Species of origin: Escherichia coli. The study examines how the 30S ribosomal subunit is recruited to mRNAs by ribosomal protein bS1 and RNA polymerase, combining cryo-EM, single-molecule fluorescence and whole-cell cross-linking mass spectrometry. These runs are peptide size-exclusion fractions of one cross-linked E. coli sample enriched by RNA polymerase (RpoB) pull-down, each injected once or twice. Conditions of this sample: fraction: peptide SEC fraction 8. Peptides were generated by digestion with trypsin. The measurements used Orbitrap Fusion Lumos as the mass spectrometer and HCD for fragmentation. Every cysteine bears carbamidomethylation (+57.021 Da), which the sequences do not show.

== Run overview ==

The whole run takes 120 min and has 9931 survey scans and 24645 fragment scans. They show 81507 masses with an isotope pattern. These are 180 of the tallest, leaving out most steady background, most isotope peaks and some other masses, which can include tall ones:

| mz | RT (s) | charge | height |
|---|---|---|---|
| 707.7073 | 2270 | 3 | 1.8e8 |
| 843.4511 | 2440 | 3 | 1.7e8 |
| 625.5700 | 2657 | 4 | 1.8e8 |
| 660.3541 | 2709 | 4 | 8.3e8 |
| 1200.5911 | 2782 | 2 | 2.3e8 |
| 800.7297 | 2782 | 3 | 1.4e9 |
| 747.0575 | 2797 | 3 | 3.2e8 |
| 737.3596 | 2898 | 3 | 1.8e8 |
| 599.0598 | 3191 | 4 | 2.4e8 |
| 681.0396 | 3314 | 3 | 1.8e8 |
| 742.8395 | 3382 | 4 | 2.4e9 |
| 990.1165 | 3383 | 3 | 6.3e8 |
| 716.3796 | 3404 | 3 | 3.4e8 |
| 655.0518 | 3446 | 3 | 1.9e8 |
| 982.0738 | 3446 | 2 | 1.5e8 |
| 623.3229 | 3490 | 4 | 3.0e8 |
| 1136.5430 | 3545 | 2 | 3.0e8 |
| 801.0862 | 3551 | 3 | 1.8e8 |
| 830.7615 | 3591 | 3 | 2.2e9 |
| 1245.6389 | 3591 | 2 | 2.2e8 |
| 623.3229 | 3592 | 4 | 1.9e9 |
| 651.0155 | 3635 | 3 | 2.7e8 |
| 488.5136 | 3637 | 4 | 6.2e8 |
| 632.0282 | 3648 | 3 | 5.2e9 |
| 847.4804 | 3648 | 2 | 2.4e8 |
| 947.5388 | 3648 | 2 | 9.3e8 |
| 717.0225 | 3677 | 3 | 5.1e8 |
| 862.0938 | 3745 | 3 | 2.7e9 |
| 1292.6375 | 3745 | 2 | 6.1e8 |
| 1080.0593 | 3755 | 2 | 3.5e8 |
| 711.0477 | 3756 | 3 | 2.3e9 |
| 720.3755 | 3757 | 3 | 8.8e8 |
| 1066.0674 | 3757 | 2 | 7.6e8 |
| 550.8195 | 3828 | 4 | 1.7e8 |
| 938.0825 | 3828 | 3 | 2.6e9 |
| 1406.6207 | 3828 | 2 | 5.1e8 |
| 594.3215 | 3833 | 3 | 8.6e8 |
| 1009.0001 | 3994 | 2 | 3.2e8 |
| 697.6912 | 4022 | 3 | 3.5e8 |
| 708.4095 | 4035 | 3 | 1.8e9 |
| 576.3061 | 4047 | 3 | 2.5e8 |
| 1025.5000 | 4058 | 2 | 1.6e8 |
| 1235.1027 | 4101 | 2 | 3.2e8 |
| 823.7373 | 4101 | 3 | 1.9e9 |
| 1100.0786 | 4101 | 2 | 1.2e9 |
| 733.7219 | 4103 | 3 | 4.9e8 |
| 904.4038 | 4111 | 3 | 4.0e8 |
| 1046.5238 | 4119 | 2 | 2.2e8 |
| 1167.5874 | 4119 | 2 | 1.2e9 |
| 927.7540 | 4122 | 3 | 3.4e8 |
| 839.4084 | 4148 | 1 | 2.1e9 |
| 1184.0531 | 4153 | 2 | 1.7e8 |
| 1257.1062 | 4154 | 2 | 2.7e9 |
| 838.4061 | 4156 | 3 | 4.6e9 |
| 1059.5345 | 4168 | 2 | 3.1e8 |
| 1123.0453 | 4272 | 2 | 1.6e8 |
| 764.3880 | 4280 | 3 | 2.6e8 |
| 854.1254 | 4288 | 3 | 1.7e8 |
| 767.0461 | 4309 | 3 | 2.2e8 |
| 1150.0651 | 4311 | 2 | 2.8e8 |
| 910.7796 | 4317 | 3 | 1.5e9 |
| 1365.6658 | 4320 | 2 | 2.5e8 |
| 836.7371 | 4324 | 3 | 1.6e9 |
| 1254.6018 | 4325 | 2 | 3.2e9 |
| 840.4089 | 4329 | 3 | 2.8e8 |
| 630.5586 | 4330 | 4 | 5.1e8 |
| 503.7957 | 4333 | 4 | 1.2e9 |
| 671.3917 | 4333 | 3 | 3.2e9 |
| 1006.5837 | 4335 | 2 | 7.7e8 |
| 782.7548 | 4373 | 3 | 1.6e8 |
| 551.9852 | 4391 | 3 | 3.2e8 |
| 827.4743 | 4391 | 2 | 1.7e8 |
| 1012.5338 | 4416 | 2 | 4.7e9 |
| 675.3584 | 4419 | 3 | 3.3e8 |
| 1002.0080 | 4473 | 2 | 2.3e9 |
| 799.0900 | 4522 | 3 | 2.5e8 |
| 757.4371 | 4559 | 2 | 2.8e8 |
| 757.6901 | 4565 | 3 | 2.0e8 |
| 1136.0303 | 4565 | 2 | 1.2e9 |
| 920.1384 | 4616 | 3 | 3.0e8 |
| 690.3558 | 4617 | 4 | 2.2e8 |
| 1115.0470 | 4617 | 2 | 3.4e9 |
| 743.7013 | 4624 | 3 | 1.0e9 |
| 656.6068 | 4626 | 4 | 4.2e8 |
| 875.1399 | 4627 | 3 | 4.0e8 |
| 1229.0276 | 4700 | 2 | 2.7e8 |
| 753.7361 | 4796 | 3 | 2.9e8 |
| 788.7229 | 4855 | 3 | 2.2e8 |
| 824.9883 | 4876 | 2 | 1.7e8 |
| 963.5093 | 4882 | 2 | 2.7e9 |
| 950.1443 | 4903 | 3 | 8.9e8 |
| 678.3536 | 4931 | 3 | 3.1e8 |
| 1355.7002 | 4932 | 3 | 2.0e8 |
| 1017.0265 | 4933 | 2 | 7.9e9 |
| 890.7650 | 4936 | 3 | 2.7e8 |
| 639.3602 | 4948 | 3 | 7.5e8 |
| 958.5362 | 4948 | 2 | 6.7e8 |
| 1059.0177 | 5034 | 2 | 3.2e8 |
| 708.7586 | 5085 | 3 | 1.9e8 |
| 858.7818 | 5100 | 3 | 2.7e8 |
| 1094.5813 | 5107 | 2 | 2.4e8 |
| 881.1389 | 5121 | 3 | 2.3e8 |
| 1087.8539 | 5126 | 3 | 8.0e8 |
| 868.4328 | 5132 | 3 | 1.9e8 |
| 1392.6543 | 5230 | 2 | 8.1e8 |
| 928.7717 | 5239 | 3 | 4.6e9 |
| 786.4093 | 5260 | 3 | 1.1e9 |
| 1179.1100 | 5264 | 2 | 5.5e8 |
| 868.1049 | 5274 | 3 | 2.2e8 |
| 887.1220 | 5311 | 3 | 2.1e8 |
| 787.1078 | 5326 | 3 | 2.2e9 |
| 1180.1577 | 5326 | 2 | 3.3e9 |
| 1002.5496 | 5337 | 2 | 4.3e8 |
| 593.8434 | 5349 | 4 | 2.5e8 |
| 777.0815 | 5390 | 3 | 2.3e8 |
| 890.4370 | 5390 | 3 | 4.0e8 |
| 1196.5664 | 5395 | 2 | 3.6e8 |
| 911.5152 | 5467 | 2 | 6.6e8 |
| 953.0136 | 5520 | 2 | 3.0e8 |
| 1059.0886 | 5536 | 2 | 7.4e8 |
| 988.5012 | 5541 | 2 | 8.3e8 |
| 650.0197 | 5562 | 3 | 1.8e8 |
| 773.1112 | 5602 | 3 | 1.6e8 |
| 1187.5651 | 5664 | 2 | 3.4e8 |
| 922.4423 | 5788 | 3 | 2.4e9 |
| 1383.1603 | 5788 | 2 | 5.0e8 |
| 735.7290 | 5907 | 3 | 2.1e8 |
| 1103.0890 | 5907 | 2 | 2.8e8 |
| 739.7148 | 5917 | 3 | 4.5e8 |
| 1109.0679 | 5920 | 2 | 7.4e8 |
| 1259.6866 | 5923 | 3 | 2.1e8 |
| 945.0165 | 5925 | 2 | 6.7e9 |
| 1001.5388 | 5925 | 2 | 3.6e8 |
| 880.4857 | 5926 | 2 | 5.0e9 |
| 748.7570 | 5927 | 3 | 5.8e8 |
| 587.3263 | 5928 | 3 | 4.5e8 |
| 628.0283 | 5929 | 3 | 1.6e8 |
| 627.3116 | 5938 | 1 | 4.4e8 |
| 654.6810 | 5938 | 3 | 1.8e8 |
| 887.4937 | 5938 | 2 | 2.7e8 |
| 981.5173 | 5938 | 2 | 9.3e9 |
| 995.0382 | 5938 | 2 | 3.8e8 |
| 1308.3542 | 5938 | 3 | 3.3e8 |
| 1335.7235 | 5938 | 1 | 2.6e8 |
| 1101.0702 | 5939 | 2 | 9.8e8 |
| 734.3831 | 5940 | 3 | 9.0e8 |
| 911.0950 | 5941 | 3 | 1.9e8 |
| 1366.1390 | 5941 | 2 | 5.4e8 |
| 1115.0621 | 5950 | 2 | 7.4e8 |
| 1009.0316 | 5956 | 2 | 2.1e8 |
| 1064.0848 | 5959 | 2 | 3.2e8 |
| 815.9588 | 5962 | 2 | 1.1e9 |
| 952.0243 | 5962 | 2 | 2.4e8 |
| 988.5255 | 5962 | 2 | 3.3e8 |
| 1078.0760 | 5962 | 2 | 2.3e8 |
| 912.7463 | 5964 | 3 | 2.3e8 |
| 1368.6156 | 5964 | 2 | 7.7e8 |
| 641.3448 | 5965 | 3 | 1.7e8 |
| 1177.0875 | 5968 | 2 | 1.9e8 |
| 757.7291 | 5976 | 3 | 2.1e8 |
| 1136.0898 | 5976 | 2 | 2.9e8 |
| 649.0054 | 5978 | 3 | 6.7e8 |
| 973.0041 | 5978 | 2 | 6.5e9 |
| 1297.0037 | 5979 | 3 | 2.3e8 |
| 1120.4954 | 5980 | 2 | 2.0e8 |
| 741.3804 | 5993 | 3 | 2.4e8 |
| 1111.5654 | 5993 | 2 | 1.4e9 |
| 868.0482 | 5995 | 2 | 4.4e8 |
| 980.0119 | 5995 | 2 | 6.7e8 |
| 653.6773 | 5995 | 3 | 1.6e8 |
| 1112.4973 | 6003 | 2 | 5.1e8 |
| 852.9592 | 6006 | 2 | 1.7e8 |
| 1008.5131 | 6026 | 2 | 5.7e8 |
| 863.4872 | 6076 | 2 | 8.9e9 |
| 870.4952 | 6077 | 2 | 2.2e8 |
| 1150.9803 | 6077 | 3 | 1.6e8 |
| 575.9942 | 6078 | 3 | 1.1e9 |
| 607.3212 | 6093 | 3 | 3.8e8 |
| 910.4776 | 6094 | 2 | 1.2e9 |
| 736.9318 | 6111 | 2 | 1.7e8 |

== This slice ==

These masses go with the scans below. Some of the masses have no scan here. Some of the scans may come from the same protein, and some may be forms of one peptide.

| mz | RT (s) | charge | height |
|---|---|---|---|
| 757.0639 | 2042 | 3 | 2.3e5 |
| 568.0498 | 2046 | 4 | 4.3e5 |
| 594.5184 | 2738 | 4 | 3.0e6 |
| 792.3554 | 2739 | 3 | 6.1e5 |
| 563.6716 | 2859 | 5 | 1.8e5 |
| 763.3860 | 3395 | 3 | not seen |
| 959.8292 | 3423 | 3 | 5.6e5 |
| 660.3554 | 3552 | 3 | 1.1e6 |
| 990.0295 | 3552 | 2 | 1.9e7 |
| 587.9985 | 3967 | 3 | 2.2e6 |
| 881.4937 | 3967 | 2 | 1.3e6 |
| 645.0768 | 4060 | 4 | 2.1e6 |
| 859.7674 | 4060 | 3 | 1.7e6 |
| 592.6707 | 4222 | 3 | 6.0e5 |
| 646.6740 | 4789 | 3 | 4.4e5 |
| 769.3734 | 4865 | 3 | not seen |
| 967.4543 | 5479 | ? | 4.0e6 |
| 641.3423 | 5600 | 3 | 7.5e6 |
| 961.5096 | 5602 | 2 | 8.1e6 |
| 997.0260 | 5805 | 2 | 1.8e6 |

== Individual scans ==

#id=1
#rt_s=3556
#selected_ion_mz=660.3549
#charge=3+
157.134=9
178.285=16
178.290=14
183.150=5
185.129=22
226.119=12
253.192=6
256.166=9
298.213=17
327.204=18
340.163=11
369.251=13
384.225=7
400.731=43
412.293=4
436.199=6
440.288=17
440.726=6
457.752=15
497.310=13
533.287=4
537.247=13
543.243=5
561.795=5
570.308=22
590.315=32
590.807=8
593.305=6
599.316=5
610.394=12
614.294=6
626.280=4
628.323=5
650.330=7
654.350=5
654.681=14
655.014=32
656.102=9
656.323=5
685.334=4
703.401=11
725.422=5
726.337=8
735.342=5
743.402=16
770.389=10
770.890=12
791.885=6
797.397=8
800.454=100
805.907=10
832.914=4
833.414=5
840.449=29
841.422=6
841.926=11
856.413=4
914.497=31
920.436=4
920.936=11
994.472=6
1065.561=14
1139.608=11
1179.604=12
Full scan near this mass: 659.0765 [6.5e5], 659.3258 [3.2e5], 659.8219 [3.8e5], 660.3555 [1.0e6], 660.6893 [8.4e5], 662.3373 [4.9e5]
Candidates:
1. IAIAAGIDDPQNPIGTDAVK [0.99]
Protein: PEP-dependent dihydroxyacetone kinase, phosphoryl donor subunit DhaM (dhaM, P37349)
Ions assigned: a2+ = 157.134; b2+ = 185.129; int. PQ = 226.119; int. AIA = 256.166; b3+ = 298.213; int. AIAA = 327.204; int. PQN = 340.163; b4+ = 369.251; y8++ = 400.731; a5+ = 412.293; b5+ = 440.288; y9++ = 457.752; b6+ = 497.310; y11-NH3++ = 561.795; y11++ = 570.308; y6+ = 590.315; b7+ = 610.394; prec-H2O+++ = 654.350; prec-NH3+++ = 654.681; prec-NH3+++ 13C = 655.014; y13++ = 685.334; y7+ = 703.401; b8+ = 725.422; y15++ = 770.389; y15++ 13C = 770.890; y16-NH3++ = 797.397; y8+ = 800.454; y16++ = 805.907; y17-NH3++ = 832.914; y17-NH3++ 13C = 833.414; b9+ = 840.449; y17++ = 841.422; y17++ 13C = 841.926; y9+ = 914.497; b11+ = 1065.561; y11+ = 1139.608; b12+ = 1179.604

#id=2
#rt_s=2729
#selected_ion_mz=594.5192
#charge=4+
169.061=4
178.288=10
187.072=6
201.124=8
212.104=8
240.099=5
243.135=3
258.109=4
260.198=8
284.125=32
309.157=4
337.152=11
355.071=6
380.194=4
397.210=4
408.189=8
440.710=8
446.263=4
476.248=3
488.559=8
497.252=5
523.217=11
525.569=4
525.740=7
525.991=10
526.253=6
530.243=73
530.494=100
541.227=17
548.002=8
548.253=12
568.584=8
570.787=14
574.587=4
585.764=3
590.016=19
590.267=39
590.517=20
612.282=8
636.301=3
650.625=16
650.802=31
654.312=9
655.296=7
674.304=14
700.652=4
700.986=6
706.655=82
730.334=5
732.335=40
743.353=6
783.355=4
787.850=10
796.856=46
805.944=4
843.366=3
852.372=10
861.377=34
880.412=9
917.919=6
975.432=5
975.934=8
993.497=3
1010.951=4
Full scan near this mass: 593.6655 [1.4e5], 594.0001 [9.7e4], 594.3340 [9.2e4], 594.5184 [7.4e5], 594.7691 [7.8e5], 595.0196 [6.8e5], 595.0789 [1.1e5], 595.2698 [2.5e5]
Candidates:
1. EGAPADLEEYCFIHCHGELK [0.99]
Protein: PTS system glucitol/sorbitol-specific EIIA component (srlB, P05706)
Ions assigned: b2-H2O+ = 169.061; b2+ = 187.072; b3-H2O+ = 240.099; int. LE = 243.135; b3+ = 258.109; y2+ = 260.198; int. PAD = 284.125; b4-H2O+ = 337.152; int. PADL = 397.210; b5-H2O+ = 408.189; y7++ = 440.710; y4+ = 446.263; y11+++ = 488.559; y8++ = 497.252; b6-H2O+ = 523.217; int. PADLE = 526.253; y17++++ = 530.243; y17++++ 13C = 530.494; b6+ = 541.227; y18++++ = 548.002; y18++++ 13C = 548.253; y9++ = 570.787; y13+++ = 574.587; prec-H2O++++ = 590.016; prec-NH3++++ = 590.267; prec-NH3++++ 13C = 590.517; y14+++ = 612.282; b7-H2O+ = 636.301; y15+++ = 650.625; y10++ = 650.802; b7+ = 654.312; int. PADLEE = 655.296; y16+++ = 674.304; y17+++ = 706.655; y18+++ = 730.334; y11++ = 732.335; y6+ = 743.353; b8+ = 783.355; y12-H2O++ = 787.850; y12++ = 796.856; y13-H2O++ = 852.372; y13++ = 861.377; y7+ = 880.412; y14++ = 917.919; y15++ = 975.432; y15++ 13C = 975.934; y8+ = 993.497; y16++ = 1010.951

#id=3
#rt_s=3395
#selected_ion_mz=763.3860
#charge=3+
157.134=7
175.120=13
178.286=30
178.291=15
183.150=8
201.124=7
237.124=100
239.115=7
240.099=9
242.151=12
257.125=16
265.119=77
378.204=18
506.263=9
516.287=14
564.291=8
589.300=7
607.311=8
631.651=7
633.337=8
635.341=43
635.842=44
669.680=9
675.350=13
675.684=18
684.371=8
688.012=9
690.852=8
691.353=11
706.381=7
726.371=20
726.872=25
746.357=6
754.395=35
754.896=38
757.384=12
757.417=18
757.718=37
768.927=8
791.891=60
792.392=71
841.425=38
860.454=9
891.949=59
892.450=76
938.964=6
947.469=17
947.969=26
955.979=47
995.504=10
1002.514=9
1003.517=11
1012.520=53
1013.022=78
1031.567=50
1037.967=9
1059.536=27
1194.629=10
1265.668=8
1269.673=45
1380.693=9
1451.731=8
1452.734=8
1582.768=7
Candidates:
1. TYLQTVMADAYPHLHVTAEK [0.99]
Protein: mRNA endoribonuclease toxin LS (rnlA, P52129)
Ions assigned: int. TV = 201.124; a2+ = 237.124; int. LQ = 242.151; b2+ = 265.119; b3+ = 378.204; b4+ = 506.263; y9++ = 516.287; b5-H2O+ = 589.300; b5+ = 607.311; y11++ = 633.337; y18+++ = 675.350; y18+++ 13C = 675.684; y6+ = 684.371; y12++ = 690.852; y12++ 13C = 691.353; b6+ = 706.381; y13++ = 726.371; y13++ 13C = 726.872; b13++ = 746.357; prec-H2O+++ = 757.384; prec-NH3+++ = 757.718; y14++ = 791.891; y14++ 13C = 792.392; y15++ = 841.425; y16++ = 891.949; y16++ 13C = 892.450; y17-NH3++ = 947.469; y17-NH3++ 13C = 947.969; y17++ = 955.979; y18-H2O++ = 1003.517; y18++ = 1012.520; y18++ 13C = 1013.022; y9+ = 1031.567; y10+ = 1194.629; y11+ = 1265.668; y12+ = 1380.693; y13+ = 1451.731; y13+ 13C = 1452.734; y14+ = 1582.768

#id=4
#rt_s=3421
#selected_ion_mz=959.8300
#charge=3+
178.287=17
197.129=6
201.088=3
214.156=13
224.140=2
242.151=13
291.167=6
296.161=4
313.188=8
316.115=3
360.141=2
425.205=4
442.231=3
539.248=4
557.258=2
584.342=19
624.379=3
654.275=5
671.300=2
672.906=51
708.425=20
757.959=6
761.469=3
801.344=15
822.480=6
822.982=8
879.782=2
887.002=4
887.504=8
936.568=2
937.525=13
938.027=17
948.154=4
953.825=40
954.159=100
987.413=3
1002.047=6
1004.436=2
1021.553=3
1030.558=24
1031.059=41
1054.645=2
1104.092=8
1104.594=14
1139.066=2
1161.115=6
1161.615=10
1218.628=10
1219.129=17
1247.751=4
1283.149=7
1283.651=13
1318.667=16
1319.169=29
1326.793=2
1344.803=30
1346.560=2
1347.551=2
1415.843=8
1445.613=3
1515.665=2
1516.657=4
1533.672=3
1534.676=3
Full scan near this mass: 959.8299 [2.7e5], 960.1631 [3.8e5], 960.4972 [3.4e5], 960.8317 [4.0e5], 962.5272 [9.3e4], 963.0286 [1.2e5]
Candidates:
1. QLAEDNFGETEEVAPPTLRPVPPVSGK [0.99]
Protein: PEP-dependent dihydroxyacetone kinase, phosphoryl donor subunit DhaM (dhaM, P37349)
Ions assigned: int. PV = 197.129; int. AE = 201.088; a2+ = 214.156; b2-H2O+ = 224.140; b2+ = 242.151; y3+ = 291.167; b3-NH3+ = 296.161; b3+ = 313.188; int. AED = 316.115; int. ETE = 360.141; b4-NH3+ = 425.205; b4+ = 442.231; b5-H2O+ = 539.248; b5+ = 557.258; y6+ = 584.342; y12++ = 624.379; b6-NH3+ = 654.275; b6+ = 671.300; y13++ = 672.906; y14++ = 708.425; y15++ = 757.959; b7-NH3+ = 801.344; y16++ = 822.480; y16++ 13C = 822.982; y17++ = 887.002; y17++ 13C = 887.504; y9+ = 936.568; y18++ = 937.525; y18++ 13C = 938.027; prec-H2O+++ = 953.825; prec-NH3+++ = 954.159; b9-NH3+ = 987.413; y19++ = 1002.047; b9+ = 1004.436; y20-H2O++ = 1021.553; y20++ = 1030.558; y20++ 13C = 1031.059; y21++ = 1104.092; y21++ 13C = 1104.594; b21-NH3++ = 1139.066; y22++ = 1161.115; y22++ 13C = 1161.615; y23++ = 1218.628; y23++ 13C = 1219.129; y12+ = 1247.751; y24++ = 1283.149; y24++ 13C = 1283.651; y25++ = 1318.667; y25++ 13C = 1319.169; y13-H2O+ = 1326.793; y13+ = 1344.803; y14+ = 1415.843; b13-NH3+ = 1445.613; b14-H2O+ = 1515.665; b14-NH3+ = 1516.657; b14+ = 1533.672; b14+ 13C = 1534.676

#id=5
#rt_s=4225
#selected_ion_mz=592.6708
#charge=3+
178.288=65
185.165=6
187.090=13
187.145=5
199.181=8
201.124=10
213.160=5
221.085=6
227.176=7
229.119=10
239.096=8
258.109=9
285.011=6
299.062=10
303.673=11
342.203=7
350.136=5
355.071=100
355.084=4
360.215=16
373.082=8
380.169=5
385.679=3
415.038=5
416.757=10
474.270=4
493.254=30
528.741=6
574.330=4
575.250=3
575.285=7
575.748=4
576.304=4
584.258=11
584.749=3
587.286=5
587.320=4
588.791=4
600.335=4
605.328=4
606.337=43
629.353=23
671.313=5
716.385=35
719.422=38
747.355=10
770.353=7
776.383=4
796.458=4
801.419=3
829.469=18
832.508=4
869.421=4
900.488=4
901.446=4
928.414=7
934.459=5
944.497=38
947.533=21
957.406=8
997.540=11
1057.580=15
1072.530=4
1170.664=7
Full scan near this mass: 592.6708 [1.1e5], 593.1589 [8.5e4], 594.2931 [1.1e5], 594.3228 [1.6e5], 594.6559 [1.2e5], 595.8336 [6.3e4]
Candidates:
1. HGANLILLDISPEIE(+14.02)K [0.45]
2. HGANLILLDISPE(+14.02)IEK [0.45]
Protein: Oxidoreductase UcpA (ucpA, Q8XBJ4)
Ions assigned (best match): int. LI-CO = 199.181; int. IS = 201.124; int. LI = 227.176; int. LD = 229.119; b6++ = 303.673; int. LLD = 342.203; b7++ = 360.215; b4+ = 380.169; b8++ = 416.757; b9++ = 474.270; b5+ = 493.254; b11++ = 574.330; b6+ = 606.337; y5+ = 629.353; y6+ = 716.385; b7+ = 719.422; y7+ = 829.469; b8+ = 832.508; y8+ = 944.497; b9+ = 947.533; y9+ = 1057.580; y10+ = 1170.664

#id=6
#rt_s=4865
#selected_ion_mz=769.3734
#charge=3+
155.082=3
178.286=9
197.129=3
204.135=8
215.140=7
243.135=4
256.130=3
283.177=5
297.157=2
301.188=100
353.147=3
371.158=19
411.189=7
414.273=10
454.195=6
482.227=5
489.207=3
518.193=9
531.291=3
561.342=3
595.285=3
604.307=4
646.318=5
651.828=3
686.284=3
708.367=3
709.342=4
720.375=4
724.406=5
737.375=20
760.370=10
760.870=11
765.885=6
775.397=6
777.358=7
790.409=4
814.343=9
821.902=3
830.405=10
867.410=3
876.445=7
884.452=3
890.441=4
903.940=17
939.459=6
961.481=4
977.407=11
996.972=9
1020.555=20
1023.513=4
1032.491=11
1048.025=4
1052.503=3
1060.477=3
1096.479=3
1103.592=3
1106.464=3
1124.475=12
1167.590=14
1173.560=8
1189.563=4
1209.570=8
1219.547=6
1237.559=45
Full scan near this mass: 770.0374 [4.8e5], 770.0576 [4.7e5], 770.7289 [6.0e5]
Candidates:
1. ELADAFELDIHDFSVSEVNR [0.99]
Protein: Uncharacterized protein YodD (yodD, P64519)
Ions assigned: a2+ = 215.140; b2+ = 243.135; b4-H2O+ = 411.189; b5-H2O+ = 482.227; y10++ = 595.285; y5+ = 604.307; y11++ = 651.828; y12++ = 709.342; y13++ = 765.885; y7+ = 790.409; y14++ = 830.405; y15++ = 903.940; y16++ = 939.459; y17++ = 996.972; y18++ = 1032.491; y9+ = 1052.503; y10+ = 1189.563
Probably co-isolated: LAQQNLSEITGEFTSDDLLGR, charge 3, m/z 769.72; its peaks: y7+ = 775.397; y8+ = 876.445; b8+ = 884.452; y9+ = 1023.513

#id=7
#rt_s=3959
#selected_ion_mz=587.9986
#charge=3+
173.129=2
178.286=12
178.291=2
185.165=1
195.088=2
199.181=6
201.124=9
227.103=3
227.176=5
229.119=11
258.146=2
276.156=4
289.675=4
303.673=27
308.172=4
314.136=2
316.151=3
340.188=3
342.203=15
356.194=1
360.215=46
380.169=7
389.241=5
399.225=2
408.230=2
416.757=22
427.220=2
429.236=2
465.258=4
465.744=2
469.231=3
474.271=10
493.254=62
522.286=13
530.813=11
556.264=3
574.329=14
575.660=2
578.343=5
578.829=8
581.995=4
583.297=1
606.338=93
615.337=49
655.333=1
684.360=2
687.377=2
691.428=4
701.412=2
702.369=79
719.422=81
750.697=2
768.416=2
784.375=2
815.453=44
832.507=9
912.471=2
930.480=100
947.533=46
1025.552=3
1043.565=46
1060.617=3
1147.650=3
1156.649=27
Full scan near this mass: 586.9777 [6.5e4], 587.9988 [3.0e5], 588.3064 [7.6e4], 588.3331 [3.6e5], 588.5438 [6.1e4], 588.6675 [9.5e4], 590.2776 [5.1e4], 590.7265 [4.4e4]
Candidates:
1. HGANLILLDISPEIEK [0.99]
Protein: Oxidoreductase UcpA (ucpA, Q8XBJ4)
Ions assigned: int. IS-CO = 173.129; b2+ = 195.088; int. LI-CO = 199.181; int. IS = 201.124; int. PE = 227.103; int. LI = 227.176; int. LD = 229.119; y2-H2O+ = 258.146; y2+ = 276.156; b6++ = 303.673; y5++ = 308.172; int. SPE = 314.136; int. DIS = 316.151; int. PEI = 340.188; int. LLD = 342.203; int. GANL = 356.194; b7++ = 360.215; b4+ = 380.169; y3+ = 389.241; y7-H2O++ = 399.225; y7++ = 408.230; b8++ = 416.757; int. ISPE = 427.220; int. LDIS = 429.236; a5+ = 465.258; y8++ = 465.744; int. PEIE = 469.231; b9++ = 474.271; b5+ = 493.254; y9++ = 522.286; b10++ = 530.813; b11++ = 574.329; a6+ = 578.343; y10++ = 578.829; prec-H2O+++ = 581.995; b6+ = 606.338; y5+ = 615.337; y6-H2O+ = 684.360; b13++ = 687.377; a7+ = 691.428; b7-H2O+ = 701.412; y6+ = 702.369; b7+ = 719.422; y7+ = 815.453; b8+ = 832.507; y8-H2O+ = 912.471; y8+ = 930.480; b9+ = 947.533; y9-H2O+ = 1025.552; y9+ = 1043.565; b10+ = 1060.617; b11+ = 1147.650; y10+ = 1156.649

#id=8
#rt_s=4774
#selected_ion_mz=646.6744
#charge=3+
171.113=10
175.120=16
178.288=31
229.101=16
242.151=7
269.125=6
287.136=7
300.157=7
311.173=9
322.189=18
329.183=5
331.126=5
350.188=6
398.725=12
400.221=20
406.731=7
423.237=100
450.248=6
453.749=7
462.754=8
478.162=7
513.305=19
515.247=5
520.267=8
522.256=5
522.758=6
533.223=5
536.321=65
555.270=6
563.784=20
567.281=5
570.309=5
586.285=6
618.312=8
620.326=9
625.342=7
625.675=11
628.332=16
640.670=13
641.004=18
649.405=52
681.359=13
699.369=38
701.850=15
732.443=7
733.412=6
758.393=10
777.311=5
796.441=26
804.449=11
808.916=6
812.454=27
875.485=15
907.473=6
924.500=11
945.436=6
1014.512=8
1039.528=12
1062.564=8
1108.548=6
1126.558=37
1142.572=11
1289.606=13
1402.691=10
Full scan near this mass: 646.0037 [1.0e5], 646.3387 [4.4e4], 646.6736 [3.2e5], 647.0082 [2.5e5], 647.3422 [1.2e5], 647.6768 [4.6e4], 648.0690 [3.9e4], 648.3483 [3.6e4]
Candidates:
1. IGASAIDALSDQM(+15.99)LITFR [0.99]
Protein: PTS system glucitol/sorbitol-specific EIIA component (srlB, P05706)
Ions assigned: b2+ = 171.113; y1+ = 175.120; b3+ = 242.151; int. GASA = 287.136; int. AID = 300.157; b4-H2O+ = 311.173; y2+ = 322.189; b4+ = 329.183; int. SDQ = 331.126; y6++ = 398.725; b5+ = 400.221; y3+ = 423.237; y7-H2O++ = 453.749; y7++ = 462.754; int. SDQM(+15.99) = 478.162; b6+ = 513.305; y8++ = 520.267; y4+ = 536.321; y9-NH3++ = 555.270; y9++ = 563.784; y10++ = 620.326; prec-CH4SO+++ = 625.342; prec-CH4SO+++ 13C = 625.675; b7+ = 628.332; prec-H2O+++ = 640.670; prec-NH3+++ = 641.004; y5+ = 649.405; b8-H2O+ = 681.359; b8+ = 699.369; y6-CH4SO+ = 732.443; y6+ = 796.441; b9+ = 812.454; y7-NH3+ = 907.473; y7+ = 924.500; b11+ = 1014.512; y8+ = 1039.528; y9-CH4SO+ = 1062.564; y9-H2O+ = 1108.548; y9+ = 1126.558; b12+ = 1142.572; b13+ = 1289.606; b14+ = 1402.691

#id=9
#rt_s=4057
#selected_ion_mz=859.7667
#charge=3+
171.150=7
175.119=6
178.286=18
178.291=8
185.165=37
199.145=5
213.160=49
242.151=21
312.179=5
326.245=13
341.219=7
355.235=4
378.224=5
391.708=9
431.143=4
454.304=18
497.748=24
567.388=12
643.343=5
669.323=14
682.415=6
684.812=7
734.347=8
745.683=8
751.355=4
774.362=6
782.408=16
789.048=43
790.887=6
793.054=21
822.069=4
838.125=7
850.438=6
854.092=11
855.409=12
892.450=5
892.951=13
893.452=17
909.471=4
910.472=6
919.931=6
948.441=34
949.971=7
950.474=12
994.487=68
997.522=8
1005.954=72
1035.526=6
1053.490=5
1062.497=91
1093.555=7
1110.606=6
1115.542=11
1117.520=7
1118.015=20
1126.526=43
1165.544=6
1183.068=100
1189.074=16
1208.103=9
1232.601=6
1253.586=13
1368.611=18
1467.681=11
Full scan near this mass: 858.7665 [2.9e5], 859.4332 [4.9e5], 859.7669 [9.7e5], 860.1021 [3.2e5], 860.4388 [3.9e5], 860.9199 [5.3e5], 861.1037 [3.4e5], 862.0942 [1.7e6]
Candidates:
1. IVLQLDGEEIVDCVPDIGYHHR [0.99]
Protein: NADH-quinone oxidoreductase subunit C/D (nuoC, P33599)
Ions assigned: y1+ = 175.119; a2+ = 185.165; b2+ = 213.160; int. LQ = 242.151; y2+ = 312.179; b3+ = 326.245; int. VLQ = 341.219; int. LQL = 355.235; y6++ = 391.708; int. DGEE = 431.143; b4+ = 454.304; y8++ = 497.748; b5+ = 567.388; y5+ = 669.323; b6+ = 682.415; y11++ = 684.812; y12++ = 734.347; y19+++ = 751.355; y6+ = 782.408; y20+++ = 789.048; y13++ = 790.887; y21+++ = 822.069; prec-NH3+++ = 854.092; y14++ = 855.409; y15++ = 919.931; y16++ = 948.441; y8+ = 994.487; b9+ = 997.522; y17++ = 1005.954; y18-H2O++ = 1053.490; y18++ = 1062.497; y9+ = 1093.555; b10+ = 1110.606; y19-H2O++ = 1117.520; y19-NH3++ = 1118.015; y19++ = 1126.526; y20++ = 1183.068; y21++ = 1232.601; y10+ = 1253.586; y11+ = 1368.611; y12+ = 1467.681

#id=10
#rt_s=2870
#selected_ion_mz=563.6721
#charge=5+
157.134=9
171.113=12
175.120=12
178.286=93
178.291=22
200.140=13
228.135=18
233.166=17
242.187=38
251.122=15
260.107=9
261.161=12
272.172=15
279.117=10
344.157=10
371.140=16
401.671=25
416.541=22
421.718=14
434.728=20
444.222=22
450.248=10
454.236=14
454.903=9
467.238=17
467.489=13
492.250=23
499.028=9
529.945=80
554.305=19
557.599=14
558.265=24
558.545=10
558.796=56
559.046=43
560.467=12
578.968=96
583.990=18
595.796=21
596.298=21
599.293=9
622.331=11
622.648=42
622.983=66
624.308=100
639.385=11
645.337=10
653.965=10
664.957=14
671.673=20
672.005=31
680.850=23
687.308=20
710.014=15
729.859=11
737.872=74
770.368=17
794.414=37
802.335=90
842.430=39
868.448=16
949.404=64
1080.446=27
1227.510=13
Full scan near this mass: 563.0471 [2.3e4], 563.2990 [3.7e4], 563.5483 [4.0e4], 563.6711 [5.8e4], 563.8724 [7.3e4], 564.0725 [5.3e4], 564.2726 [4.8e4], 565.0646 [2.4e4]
Candidates:
1. RGTENEDFMFLNLGPNHPSAHGAFR [0.99]
Protein: NADH-quinone oxidoreductase subunit C/D (nuoC, P33599)
Ions assigned: int. LG = 171.113; y1+ = 175.120; int. LN-CO = 200.140; int. LN = 228.135; int. FL-CO = 233.166; int. FM-CO = 251.122; int. FL = 261.161; int. FM = 279.117; b6++ = 344.157; b7++ = 401.671; y12+++ = 416.541; y8++ = 421.718; b4+ = 444.222; y4+ = 450.248; y13+++ = 454.236; y14+++ = 492.250; y15+++ = 529.945; b5+ = 558.265; y16+++ = 578.968; y11++ = 595.796; y11++ 13C = 596.298; y17+++ = 622.648; y17+++ 13C = 622.983; y12++ = 624.308; y18+++ = 671.673; y18+++ 13C = 672.005; y13++ = 680.850; b6+ = 687.308; y19+++ = 710.014; y14++ = 737.872; y15++ = 794.414; b7+ = 802.335; y8+ = 842.430; b8+ = 949.404; b9+ = 1080.446; b10+ = 1227.510

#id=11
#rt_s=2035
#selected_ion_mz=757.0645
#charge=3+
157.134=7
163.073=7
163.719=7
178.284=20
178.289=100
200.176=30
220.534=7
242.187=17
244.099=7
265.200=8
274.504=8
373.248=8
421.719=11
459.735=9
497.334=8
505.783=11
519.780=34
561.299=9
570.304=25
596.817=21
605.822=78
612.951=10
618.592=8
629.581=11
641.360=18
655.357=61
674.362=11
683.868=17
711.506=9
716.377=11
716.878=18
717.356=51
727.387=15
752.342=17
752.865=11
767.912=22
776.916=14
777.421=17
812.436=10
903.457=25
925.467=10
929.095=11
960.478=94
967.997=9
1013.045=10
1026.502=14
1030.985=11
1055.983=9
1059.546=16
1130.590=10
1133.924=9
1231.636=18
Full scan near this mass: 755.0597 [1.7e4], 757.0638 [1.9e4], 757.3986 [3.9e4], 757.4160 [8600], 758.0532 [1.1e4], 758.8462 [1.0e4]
Candidates:
1. SLGQHRYPVTAVGSVAEDNLR [0.90]
Protein: PTS system glucitol/sorbitol-specific EIIA component (srlB, P05706)
Ions assigned: b7++ = 421.719; b9++ = 519.780; b10-H2O++ = 561.299; b10++ = 570.304; b11-H2O++ = 596.817; b11++ = 605.822; b12++ = 655.357; b13++ = 683.868; y6+ = 717.356; b14++ = 727.387; b15-H2O++ = 767.912; b15++ = 776.916; b15++ 13C = 777.421; b16++ = 812.436; y8+ = 903.457; b18-H2O++ = 925.467; y9+ = 960.478; y10+ = 1059.546; y11+ = 1130.590; y12+ = 1231.636

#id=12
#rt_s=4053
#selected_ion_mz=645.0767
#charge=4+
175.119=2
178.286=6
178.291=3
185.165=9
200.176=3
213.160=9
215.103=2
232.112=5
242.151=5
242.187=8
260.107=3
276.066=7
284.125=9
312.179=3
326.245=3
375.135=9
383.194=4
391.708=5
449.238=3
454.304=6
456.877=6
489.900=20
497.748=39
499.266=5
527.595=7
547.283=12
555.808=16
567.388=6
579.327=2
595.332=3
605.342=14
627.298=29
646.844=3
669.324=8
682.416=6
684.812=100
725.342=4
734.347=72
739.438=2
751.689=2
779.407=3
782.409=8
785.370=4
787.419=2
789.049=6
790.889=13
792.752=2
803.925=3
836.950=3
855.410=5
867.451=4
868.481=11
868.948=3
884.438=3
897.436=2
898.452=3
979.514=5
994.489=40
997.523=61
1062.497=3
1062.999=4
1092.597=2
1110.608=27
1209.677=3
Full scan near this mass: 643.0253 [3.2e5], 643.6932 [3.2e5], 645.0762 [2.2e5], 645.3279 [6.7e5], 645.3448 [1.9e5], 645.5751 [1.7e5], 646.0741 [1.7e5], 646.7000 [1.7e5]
Same neutral mass as scan 9, at another charge and at about the same time. Shared peaks include scan 9's y8+, y8++, y11++, y12++, y13++, y14++, y18++ and y20+++.
Candidates:
1. IVLQLDGEEIVDCVPDIGYHHR [0.99]
Protein: NADH-quinone oxidoreductase subunit C/D (nuoC, P33599)
Ions assigned: y1+ = 175.119; a2+ = 185.165; b2+ = 213.160; int. VD = 215.103; int. CV-CO = 232.112; int. LQ = 242.151; int. CV = 260.107; int. DC = 276.066; y2+ = 312.179; b3+ = 326.245; int. VDC = 375.135; y6-NH3++ = 383.194; y6++ = 391.708; y3+ = 449.238; b4+ = 454.304; y11+++ = 456.877; y12+++ = 489.900; y8++ = 497.748; y13+++ = 527.595; y9++ = 547.283; b5+ = 567.388; y10++ = 627.298; y5+ = 669.324; b6+ = 682.416; y11++ = 684.812; y12-H2O++ = 725.342; y12++ = 734.347; b7+ = 739.438; y6+ = 782.409; y20+++ = 789.049; y13++ = 790.889; y14++ = 855.410; b8+ = 868.481; y7+ = 897.436; b9-H2O+ = 979.514; y8+ = 994.489; b9+ = 997.523; y18++ = 1062.497; y18++ 13C = 1062.999; b10-H2O+ = 1092.597; b10+ = 1110.608; b11+ = 1209.677

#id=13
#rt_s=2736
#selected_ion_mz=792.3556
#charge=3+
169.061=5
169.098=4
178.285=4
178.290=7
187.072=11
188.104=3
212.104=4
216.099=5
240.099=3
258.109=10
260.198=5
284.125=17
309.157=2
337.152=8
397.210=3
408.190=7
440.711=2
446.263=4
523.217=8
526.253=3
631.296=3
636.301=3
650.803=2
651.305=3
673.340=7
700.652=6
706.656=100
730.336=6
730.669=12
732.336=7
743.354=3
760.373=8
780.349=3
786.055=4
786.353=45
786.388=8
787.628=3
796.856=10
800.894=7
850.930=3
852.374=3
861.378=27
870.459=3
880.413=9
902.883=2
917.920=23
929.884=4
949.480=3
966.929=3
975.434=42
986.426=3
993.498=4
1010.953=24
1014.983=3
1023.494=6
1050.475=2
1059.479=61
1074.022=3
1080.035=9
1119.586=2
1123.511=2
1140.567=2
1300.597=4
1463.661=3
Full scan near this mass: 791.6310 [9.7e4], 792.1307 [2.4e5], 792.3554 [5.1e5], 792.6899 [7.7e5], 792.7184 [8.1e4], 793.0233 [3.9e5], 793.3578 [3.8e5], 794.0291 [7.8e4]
The same neutral mass as scan 2, at another charge and at about the same time. The peaks in common include scan 2's y11++, y12++, y13++, y14++, y15++, y16++, y17+++ and y18+++.
Candidates:
1. EGAPADLEEYCFIHCHGELK [0.99]
Protein: PTS system glucitol/sorbitol-specific EIIA component (srlB, P05706)
Ions assigned: b2-H2O+ = 169.061; int. AP = 169.098; b2+ = 187.072; b3-H2O+ = 240.099; b3+ = 258.109; y2+ = 260.198; int. PAD = 284.125; b4-H2O+ = 337.152; int. PADL = 397.210; b5-H2O+ = 408.190; y7++ = 440.711; y4+ = 446.263; b6-H2O+ = 523.217; int. PADLE = 526.253; b7-H2O+ = 636.301; y10++ = 650.803; y10++ 13C = 651.305; y17+++ = 706.656; y18+++ = 730.336; y18+++ 13C = 730.669; y11++ = 732.336; y6+ = 743.354; prec-H2O+++ = 786.353; y12++ = 796.856; y13-H2O++ = 852.374; y13++ = 861.378; y7+ = 880.413; y14++ = 917.920; y15-NH3++ = 966.929; y15++ = 975.434; y8+ = 993.498; y16++ = 1010.953; y17-H2O++ = 1050.475; y17++ = 1059.479; y19++ = 1123.511; y9+ = 1140.567; y10+ = 1300.597; y11+ = 1463.661

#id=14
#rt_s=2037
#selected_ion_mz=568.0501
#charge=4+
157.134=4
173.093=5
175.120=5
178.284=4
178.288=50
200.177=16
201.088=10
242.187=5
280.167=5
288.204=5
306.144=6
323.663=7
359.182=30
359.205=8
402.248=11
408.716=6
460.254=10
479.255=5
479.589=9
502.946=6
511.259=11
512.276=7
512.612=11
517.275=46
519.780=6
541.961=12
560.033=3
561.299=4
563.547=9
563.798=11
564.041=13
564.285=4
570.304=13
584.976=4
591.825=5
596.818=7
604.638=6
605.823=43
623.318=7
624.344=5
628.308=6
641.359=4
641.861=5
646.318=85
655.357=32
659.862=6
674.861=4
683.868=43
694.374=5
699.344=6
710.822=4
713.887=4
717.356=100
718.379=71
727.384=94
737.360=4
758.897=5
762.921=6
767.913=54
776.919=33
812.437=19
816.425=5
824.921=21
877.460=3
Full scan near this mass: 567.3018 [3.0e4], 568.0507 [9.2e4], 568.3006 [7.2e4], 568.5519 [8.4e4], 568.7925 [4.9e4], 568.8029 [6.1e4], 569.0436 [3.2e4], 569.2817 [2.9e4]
Same neutral mass as scan 11, in a different charge state and at about the same time. Recurring here: scan 11's b10++, b11++, b12++, b13++, b14++, b15++, b16++ and y6+.
Candidates:
1. SLGQHRYPVTAVGSVAEDNLR [0.99]
Protein: PTS system glucitol/sorbitol-specific EIIA component (srlB, P05706)
Ions assigned: int. TA = 173.093; y1+ = 175.120; int. AE = 201.088; y2+ = 288.204; y5++ = 323.663; y6++ = 359.182; y3+ = 402.248; y7++ = 408.716; y4+ = 517.275; b9++ = 519.780; b16+++ = 541.961; b10-H2O++ = 561.299; prec-H2O++++ = 563.547; prec-NH3++++ = 563.798; b10++ = 570.304; b17+++ = 584.976; b11-H2O++ = 596.818; b11++ = 605.823; b18+++ = 623.318; y5-H2O+ = 628.308; y5+ = 646.318; b12++ = 655.357; b13-H2O++ = 674.861; b13++ = 683.868; y6-H2O+ = 699.344; y6+ = 717.356; b14-H2O++ = 718.379; b14++ = 727.384; b15-H2O++ = 767.913; b15++ = 776.919; b16++ = 812.437; y7+ = 816.425

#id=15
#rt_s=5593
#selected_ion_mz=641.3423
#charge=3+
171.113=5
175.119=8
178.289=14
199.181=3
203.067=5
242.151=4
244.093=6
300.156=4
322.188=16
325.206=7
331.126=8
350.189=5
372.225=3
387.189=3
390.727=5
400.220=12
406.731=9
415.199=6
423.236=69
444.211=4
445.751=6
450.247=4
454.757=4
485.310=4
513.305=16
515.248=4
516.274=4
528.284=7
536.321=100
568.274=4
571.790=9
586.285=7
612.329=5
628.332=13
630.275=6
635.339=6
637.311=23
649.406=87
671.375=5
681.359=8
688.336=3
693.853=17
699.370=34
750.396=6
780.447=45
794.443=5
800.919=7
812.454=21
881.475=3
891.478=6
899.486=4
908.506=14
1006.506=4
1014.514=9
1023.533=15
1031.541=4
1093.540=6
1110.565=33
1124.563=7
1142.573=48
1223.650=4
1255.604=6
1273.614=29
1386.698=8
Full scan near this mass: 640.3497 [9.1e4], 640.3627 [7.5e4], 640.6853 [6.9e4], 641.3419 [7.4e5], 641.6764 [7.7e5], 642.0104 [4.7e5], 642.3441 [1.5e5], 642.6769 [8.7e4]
Relative to scan 8, this peptide measures about 16.00 Da lighter. Shared peaks include scan 8's b9+, b11+, b12+, y1+, y2+, y3+, y4+ and y5+. Shifted by that mass, divided by the ion's charge: that scan's b13+ to 1273.614, b14+ to 1386.698, y6+ to 780.447, y6++ to 390.727, y7+ to 908.506.
Candidates:
1. IGASAIDALSDQMLITFR [0.99]
Protein: PTS system glucitol/sorbitol-specific EIIA component (srlB, P05706)
Ions assigned: b2+ = 171.113; y1+ = 175.119; int. SD = 203.067; b3+ = 242.151; int. DQ = 244.093; int. AID = 300.156; y2+ = 322.188; y5++ = 325.206; int. SDQ = 331.126; a5+ = 372.225; int. SAID = 387.189; y6++ = 390.727; b5+ = 400.220; y3+ = 423.236; int. LSDQ = 444.211; y7-H2O++ = 445.751; y7++ = 454.757; a6+ = 485.310; b6+ = 513.305; y4+ = 536.321; y10++ = 612.329; b7+ = 628.332; prec-H2O+++ = 635.339; y5+ = 649.406; a8+ = 671.375; b8-H2O+ = 681.359; b8+ = 699.370; y6+ = 780.447; b9-H2O+ = 794.443; b9+ = 812.454; b10-H2O+ = 881.475; y7-NH3+ = 891.478; b10+ = 899.486; y7+ = 908.506; y8-NH3+ = 1006.506; b11+ = 1014.514; y8+ = 1023.533; y9-NH3+ = 1093.540; y9+ = 1110.565; b12-H2O+ = 1124.563; b12+ = 1142.573; y10+ = 1223.650; b13-H2O+ = 1255.604; b13+ = 1273.614; b14+ = 1386.698

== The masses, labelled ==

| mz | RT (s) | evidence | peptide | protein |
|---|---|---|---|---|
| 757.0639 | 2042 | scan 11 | SLGQHRYPVTAVGSVAEDNLR | srlB |
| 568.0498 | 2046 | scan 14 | SLGQHRYPVTAVGSVAEDNLR | srlB |
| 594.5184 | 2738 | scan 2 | EGAPADLEEYCFIHCHGELK | srlB |
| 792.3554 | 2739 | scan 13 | EGAPADLEEYCFIHCHGELK | srlB |
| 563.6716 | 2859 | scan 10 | RGTENEDFMFLNLGPNHPSAHGAFR | nuoC |
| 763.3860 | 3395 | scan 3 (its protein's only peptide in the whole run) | TYLQTVMADAYPHLHVTAEK | rnlA (rests on one peptide) |
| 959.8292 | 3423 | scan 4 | QLAEDNFGETEEVAPPTLRPVPPVSGK | dhaM |
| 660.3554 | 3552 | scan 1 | IAIAAGIDDPQNPIGTDAVK | dhaM |
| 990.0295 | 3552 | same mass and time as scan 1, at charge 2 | IAIAAGIDDPQNPIGTDAVK | dhaM |
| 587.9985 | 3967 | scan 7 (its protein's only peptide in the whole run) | HGANLILLDISPEIEK | ucpA (rests on one peptide) |
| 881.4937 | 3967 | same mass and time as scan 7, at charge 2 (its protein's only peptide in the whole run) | HGANLILLDISPEIEK | ucpA (rests on one peptide) |
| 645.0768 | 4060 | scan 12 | IVLQLDGEEIVDCVPDIGYHHR | nuoC |
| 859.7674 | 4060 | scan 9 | IVLQLDGEEIVDCVPDIGYHHR | nuoC |
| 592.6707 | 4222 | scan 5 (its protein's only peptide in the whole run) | HGANLILLDISPEIE(+14.02)K (site uncertain) | ucpA (rests on one peptide) |
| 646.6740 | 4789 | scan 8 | IGASAIDALSDQM(+15.99)LITFR | srlB |
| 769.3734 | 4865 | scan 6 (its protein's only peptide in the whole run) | ELADAFELDIHDFSVSEVNR | yodD (rests on one peptide) |
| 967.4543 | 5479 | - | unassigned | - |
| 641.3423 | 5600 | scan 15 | IGASAIDALSDQMLITFR | srlB |
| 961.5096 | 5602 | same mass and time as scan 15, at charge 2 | IGASAIDALSDQMLITFR | srlB |
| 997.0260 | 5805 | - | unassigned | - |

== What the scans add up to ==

- Scans 1 and 4: 2 peptides of PEP-dependent dihydroxyacetone kinase, phosphoryl donor subunit DhaM (dhaM, P37349). These scans cover residues 32-51 and 233-259 of its 472 residues.
- Scans 2, 8, 11, 13, 14 and 15: 3 peptides of PTS system glucitol/sorbitol-specific EIIA component (srlB, P05706). These scans cover residues 12-49 and 59-79 of its 123 residues.
- Scans 9, 10 and 12: 2 peptides of NADH-quinone oxidoreductase subunit C/D (nuoC, P33599). These scans cover residues 204-250 of its 596 residues.